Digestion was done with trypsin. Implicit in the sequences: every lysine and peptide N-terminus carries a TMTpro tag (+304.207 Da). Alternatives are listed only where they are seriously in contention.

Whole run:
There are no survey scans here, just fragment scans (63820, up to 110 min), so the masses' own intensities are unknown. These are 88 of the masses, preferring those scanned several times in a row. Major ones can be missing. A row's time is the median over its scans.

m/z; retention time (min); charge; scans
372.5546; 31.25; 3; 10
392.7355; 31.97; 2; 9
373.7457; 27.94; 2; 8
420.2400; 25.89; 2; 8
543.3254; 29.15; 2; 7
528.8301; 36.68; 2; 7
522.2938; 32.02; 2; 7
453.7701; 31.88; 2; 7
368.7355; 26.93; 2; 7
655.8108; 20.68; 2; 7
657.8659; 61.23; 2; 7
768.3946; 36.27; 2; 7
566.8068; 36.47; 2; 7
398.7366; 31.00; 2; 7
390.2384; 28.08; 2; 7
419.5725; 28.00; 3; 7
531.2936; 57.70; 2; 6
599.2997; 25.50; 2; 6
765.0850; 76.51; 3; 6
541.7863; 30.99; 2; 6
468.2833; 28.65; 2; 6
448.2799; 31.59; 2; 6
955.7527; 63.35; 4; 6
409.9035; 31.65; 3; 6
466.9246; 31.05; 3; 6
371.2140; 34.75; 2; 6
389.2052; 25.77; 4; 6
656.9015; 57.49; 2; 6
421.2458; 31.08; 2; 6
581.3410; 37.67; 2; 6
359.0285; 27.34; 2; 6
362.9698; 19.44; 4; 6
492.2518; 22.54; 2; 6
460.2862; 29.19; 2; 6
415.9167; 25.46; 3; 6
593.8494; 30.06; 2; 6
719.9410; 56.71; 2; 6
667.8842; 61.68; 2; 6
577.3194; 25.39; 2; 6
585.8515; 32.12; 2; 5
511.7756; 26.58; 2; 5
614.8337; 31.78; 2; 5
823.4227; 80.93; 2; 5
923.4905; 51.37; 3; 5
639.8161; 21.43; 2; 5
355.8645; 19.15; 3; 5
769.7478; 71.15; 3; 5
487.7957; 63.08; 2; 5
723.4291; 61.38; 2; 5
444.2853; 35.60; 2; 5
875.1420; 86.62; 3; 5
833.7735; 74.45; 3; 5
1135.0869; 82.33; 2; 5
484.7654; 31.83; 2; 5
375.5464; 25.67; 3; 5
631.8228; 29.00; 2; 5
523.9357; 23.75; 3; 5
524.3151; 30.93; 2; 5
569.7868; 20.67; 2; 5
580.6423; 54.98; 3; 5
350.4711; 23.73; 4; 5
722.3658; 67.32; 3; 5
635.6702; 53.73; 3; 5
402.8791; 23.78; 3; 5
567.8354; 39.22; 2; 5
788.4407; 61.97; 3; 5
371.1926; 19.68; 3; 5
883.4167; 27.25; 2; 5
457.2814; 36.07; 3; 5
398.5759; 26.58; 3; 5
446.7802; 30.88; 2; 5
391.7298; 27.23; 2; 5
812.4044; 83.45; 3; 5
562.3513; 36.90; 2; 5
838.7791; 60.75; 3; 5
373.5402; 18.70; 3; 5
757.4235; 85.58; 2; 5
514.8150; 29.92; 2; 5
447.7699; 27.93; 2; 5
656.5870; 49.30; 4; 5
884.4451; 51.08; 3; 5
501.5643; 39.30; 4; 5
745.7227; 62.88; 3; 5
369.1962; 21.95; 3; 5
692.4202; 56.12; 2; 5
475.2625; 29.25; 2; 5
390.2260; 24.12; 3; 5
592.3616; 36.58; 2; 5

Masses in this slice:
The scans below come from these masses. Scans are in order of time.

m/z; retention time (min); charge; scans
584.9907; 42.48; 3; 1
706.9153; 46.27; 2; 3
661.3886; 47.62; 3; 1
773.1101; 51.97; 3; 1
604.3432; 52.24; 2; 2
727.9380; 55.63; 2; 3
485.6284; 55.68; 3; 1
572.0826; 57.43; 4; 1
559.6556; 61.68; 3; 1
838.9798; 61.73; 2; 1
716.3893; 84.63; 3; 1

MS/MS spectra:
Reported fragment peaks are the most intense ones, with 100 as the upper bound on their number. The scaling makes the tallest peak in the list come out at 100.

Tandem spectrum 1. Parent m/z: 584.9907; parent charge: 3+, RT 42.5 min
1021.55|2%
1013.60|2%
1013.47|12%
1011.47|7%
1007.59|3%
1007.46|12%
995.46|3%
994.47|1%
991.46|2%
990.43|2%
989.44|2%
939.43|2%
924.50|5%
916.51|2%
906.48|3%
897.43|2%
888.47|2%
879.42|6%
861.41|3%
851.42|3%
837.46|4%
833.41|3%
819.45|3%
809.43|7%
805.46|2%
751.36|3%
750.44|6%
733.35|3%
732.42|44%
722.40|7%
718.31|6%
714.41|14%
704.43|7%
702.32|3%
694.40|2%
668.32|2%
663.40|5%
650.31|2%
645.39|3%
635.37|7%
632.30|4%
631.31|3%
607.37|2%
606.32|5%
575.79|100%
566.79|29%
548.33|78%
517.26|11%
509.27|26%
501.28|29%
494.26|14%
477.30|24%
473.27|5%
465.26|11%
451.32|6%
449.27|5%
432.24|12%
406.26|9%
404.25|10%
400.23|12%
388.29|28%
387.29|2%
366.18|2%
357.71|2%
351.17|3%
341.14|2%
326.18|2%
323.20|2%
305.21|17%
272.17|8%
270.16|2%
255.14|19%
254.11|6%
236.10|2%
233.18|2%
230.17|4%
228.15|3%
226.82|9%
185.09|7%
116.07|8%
Labelled peaks:
116.07,y1 +P
663.40,y3 +DK
750.44,y4 +S
837.46,y5 +S
924.50,y6 +S
1021.55,y7 +P
406.26,b1 +T
477.30,b2 +A
548.33,b3 +A
645.39,b4 +P
732.42,b5 +S
916.51,b7 +PS
819.45,b11++
323.20,y3-H2O++
906.48,y6-H2O
714.41,b5-H2O
704.43,a5
635.37,int SDK
722.40,int SSDK
305.21,whole tag
Top candidate: TAAPSPSSSDKP
Probability: 0.99

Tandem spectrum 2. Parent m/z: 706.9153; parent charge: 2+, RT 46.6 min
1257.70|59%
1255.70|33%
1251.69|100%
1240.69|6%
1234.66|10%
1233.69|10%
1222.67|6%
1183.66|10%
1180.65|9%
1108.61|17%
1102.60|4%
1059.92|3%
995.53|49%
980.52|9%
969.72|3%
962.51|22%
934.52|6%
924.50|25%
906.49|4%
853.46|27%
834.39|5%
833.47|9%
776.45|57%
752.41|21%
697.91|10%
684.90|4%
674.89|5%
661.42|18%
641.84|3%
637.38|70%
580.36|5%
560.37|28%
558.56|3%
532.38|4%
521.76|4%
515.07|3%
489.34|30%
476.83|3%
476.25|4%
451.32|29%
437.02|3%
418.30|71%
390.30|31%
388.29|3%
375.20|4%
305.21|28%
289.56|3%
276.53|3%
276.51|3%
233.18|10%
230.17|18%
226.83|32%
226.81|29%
Labelled peaks:
451.32,y1 +K
580.36,y2 +E
637.38,y3 +G
752.41,y4 +D
853.46,y5 +T
924.50,y6 +A
995.53,y7 +A
418.30,b1 +I
489.34,b2 +A
560.37,b3 +A
661.42,b4 +T
776.45,b5 +D
833.47,b6 +G
962.51,b7 +E
906.49,y6-H2O
390.30,a1
532.38,a3
934.52,a7
697.91,p-H2O++
305.21,whole tag
Top candidate: IAATDGEK
Probability: 0.99

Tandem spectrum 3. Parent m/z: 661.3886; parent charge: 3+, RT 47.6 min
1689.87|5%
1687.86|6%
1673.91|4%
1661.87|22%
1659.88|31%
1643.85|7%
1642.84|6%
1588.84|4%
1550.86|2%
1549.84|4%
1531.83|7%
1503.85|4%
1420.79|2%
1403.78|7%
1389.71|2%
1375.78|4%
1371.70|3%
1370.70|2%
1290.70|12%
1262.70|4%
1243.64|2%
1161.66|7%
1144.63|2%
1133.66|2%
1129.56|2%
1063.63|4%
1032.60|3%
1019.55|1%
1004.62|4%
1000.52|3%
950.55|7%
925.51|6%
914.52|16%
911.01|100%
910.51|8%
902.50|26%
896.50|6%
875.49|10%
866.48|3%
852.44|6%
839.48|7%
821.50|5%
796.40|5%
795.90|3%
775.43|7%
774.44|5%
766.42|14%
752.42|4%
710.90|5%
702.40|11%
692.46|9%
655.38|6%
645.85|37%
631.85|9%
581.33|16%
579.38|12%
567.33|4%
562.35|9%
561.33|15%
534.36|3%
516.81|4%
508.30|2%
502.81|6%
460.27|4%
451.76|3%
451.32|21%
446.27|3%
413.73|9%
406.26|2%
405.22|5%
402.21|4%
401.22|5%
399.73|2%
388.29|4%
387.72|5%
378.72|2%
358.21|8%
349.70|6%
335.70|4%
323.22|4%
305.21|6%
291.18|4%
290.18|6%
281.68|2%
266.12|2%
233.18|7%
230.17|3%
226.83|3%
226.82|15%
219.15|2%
Labelled peaks:
451.32,y1 +K
579.38,y2 +Q
692.46,y3 +L
821.50,y4 +E
950.55,y5 +E
1063.63,y6 +I
1420.79,y9 +TQQ
710.90,y9++
406.26,b1 +T
281.68,b2++ +R
460.27,b5++ +TQQ
1032.60,b6 +I
516.81,b6++
1161.66,b7 +E
581.33,b7++
1290.70,b8 +E
645.85,b8++
1403.78,b9 +L
702.40,b9++
1531.83,b10 +Q
766.42,b10++
774.44,b4-NH3
387.72,b4-NH3++
902.50,b5-NH3
451.76,b5-NH3++
508.30,b6-NH3++
1144.63,b7-NH3
1004.62,a6
1133.66,a7
1262.70,a8
1375.78,a9
1503.85,a10
655.38,p-H2O+++
305.21,whole tag
Top candidate: TRTQQIEELQK
Probability: 0.99

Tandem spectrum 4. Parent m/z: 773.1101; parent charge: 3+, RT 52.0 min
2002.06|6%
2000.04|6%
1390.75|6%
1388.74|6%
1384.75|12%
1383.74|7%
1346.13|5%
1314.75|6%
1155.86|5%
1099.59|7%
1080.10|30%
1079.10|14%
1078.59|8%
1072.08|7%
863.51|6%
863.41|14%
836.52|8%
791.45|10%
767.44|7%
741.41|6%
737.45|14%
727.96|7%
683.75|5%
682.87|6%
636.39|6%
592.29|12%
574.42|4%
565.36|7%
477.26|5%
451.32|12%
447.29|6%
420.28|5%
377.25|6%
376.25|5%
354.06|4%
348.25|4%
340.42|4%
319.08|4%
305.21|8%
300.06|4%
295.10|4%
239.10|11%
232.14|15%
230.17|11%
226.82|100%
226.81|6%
Labelled peaks:
451.32,y1 +K
565.36,y2 +N
636.39,y3 +A
737.45,y4 +T
836.52,y5 +V
727.96,y8++ +KSV
863.51,y11++ +GVD
477.26,b2 +GD
592.29,b3 +D
863.41,b6 +GVD
741.41,b9++ +KSV
682.87,b8-H2O++
767.44,p-NH3+++
305.21,whole tag
Top candidate: GDDGVDKSVVTANK
Probability: 0.99

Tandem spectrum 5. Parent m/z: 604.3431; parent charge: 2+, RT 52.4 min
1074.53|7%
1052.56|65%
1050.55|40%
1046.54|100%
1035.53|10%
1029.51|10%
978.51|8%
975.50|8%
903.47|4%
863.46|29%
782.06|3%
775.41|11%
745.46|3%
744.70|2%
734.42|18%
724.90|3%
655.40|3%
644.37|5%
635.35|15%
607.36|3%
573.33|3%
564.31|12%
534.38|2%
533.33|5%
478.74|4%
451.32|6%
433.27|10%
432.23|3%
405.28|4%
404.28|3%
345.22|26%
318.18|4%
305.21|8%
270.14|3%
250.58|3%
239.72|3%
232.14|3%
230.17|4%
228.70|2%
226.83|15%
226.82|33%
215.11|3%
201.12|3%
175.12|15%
Labelled peaks:
175.12,y1 +R
232.14,y2 +G
345.22,y3 +I
573.33,y5 +VE
644.37,y6 +A
775.41,y7 +M
433.27,b1 +Q
564.31,b2 +M
635.35,b3 +A
734.42,b4 +V
863.46,b5 +E
215.11,y2-NH3
405.28,a1
607.36,a3
305.21,whole tag
Top candidate: QMAVEIGR
Probability: 0.99

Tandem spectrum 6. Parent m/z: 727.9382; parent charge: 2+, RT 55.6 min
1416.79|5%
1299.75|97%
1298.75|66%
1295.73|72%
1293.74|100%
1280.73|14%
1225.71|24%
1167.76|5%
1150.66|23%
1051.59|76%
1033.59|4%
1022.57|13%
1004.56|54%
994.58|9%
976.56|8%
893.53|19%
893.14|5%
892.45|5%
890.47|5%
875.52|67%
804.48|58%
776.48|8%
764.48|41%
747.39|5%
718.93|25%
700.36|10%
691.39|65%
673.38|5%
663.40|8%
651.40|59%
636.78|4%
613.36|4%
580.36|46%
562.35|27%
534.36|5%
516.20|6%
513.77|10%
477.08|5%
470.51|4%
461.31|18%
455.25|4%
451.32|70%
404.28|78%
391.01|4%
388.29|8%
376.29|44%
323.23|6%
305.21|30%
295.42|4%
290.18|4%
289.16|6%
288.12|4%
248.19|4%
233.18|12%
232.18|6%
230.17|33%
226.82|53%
Labelled peaks:
451.32,y1 +K
580.36,y2 +E
651.40,y3 +A
764.48,y4 +L
893.53,y5 +E
994.58,y6 +T
1051.59,y7 +G
404.28,b1 +V
461.31,b2 +G
562.35,b3 +T
691.39,b4 +E
804.48,b5 +L
875.52,b6 +A
1004.56,b7 +E
976.56,y6-H2O
1033.59,y7-H2O
673.38,b4-H2O
376.29,a1
534.36,a3
663.40,a4
776.48,a5
718.93,p-H2O++
305.21,whole tag
Top candidate: VGTELAEK
Probability: 0.99

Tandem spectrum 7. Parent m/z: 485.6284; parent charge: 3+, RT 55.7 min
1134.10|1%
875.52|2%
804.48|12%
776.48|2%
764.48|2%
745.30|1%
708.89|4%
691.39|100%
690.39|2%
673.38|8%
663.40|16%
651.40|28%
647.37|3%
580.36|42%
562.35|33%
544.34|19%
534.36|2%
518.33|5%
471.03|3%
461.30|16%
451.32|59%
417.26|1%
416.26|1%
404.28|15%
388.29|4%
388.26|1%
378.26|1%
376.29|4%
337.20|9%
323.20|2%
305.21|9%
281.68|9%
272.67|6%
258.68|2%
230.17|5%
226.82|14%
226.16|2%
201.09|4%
The same neutral mass as scan 6, at another charge and at about the same time. Recurring here: scan 6's b3, b4, b5, b6, y1, y2, y3 and y4.
Labelled peaks:
451.32,y1 +K
226.16,y1++
580.36,y2 +E
651.40,y3 +A
764.48,y4 +L
404.28,b1 +V
461.30,b2 +G
562.35,b3 +T
691.39,b4 +E
804.48,b5 +L
875.52,b6 +A
281.68,y2-H2O++
544.34,b3-H2O
673.38,b4-H2O
376.29,a1
534.36,a3
663.40,a4
776.48,a5
201.09,int AE
305.21,whole tag
Top candidate: VGTELAEK
Probability: 0.99

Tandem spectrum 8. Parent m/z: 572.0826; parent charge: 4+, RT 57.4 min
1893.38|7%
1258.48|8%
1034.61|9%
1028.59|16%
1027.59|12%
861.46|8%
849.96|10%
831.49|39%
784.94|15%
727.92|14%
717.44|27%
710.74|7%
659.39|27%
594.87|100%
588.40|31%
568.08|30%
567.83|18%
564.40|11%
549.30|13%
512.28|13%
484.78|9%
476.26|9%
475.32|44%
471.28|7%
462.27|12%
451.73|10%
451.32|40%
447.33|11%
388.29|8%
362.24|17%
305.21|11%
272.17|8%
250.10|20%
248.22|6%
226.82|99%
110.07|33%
Labelled peaks:
451.32,y1 +K
564.40,y2 +L
594.87,y7++
659.39,y8++ +E
727.92,y9++ +H
784.94,y10++ +N
362.24,b1 +G
475.32,b2 +I
588.40,b3 +I
717.44,b4 +E
831.49,b5 +N
484.78,b6++ +H
549.30,b7++ +E
861.46,b12++
476.26,b6-NH3++
447.33,a2
567.83,p-NH3++++
110.07,Imm-H
305.21,whole tag
568.08,p-NH3++++ isotope
Top candidate: GIIENHEPLREELK
Probability: 0.99

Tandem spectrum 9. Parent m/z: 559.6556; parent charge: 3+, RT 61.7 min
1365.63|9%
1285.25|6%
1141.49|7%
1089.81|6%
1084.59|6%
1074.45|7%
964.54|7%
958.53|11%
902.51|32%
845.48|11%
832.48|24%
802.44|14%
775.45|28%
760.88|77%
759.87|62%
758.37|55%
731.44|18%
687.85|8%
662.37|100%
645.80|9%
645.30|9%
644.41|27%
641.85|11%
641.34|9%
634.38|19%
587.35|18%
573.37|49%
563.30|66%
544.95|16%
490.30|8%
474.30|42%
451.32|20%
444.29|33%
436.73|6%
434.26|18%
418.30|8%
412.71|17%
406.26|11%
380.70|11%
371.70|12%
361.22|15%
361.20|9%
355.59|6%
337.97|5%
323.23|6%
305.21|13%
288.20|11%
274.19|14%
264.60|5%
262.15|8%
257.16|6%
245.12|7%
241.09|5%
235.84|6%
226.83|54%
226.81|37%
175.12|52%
Labelled peaks:
175.12,y1 +R
262.15,y2 +S
361.22,y3 +V
474.30,y4 +I
573.37,y5 +V
644.41,y6 +A
731.44,y7 +S
845.48,y8 +N
902.51,y9 +G
434.26,b1 +E
563.30,b2 +E
662.37,b3 +V
775.45,b4 +L
832.48,b5 +G
245.12,y2-NH3
406.26,a1
634.38,a3
305.21,whole tag
Top candidate: EEVLGNSAVIVSR
Probability: 0.99

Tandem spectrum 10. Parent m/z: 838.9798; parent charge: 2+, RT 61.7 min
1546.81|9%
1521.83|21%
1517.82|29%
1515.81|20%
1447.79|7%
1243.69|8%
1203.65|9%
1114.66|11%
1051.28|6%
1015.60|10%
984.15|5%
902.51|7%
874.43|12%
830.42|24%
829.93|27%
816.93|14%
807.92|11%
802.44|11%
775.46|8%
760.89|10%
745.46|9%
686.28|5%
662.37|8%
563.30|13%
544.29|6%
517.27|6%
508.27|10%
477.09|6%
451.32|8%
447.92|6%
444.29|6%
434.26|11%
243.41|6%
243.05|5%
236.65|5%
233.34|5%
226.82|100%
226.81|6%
The same neutral mass as scan 9, in a different charge state and at about the same time. Shared peaks include scan 9's b1, b2, b3, b4 and y9.
Labelled peaks:
902.51,y9
1015.60,y10 +L
1114.66,y11 +V
1243.69,y12 +E
434.26,b1 +E
563.30,b2 +E
662.37,b3 +V
775.46,b4 +L
1203.65,b9
Top candidate: EEVLGNSAVIVSR
Probability: 0.90

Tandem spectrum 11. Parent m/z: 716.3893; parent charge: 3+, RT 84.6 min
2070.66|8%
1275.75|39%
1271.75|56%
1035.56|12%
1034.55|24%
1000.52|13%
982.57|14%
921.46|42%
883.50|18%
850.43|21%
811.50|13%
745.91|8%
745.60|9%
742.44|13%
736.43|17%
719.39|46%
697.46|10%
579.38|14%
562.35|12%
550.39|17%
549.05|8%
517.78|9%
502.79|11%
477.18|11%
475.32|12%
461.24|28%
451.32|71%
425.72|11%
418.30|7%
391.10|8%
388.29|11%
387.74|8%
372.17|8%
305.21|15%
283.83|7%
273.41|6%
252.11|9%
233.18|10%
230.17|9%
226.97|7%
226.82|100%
Labelled peaks:
451.32,y1 +K
579.38,y2 +Q
742.44,y3 +Y
1000.52,y5 +EE
719.39,b4
850.43,b5 +M
921.46,b6 +A
1034.55,b7 +L
562.35,y2-NH3
305.21,whole tag
Top candidate: EDLGMALIEEYQK
Probability: 0.99
Likely interfering peptide: GLFNFVK (2+), giving b2 475.32, y2 550.39, y3 697.46, b4 736.43, y4 811.50, b5 883.50, b6 982.57

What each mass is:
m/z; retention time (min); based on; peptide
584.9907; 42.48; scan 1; TAAPSPSSSDKP
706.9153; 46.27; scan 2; IAATDGEK
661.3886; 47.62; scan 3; TRTQQIEELQK
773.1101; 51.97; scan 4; GDDGVDKSVVTANK
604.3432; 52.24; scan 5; QMAVEIGR
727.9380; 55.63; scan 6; VGTELAEK
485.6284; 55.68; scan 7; VGTELAEK
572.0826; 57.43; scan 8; GIIENHEPLREELK
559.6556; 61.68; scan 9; EEVLGNSAVIVSR
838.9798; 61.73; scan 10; EEVLGNSAVIVSR
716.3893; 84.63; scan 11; EDLGMALIEEYQK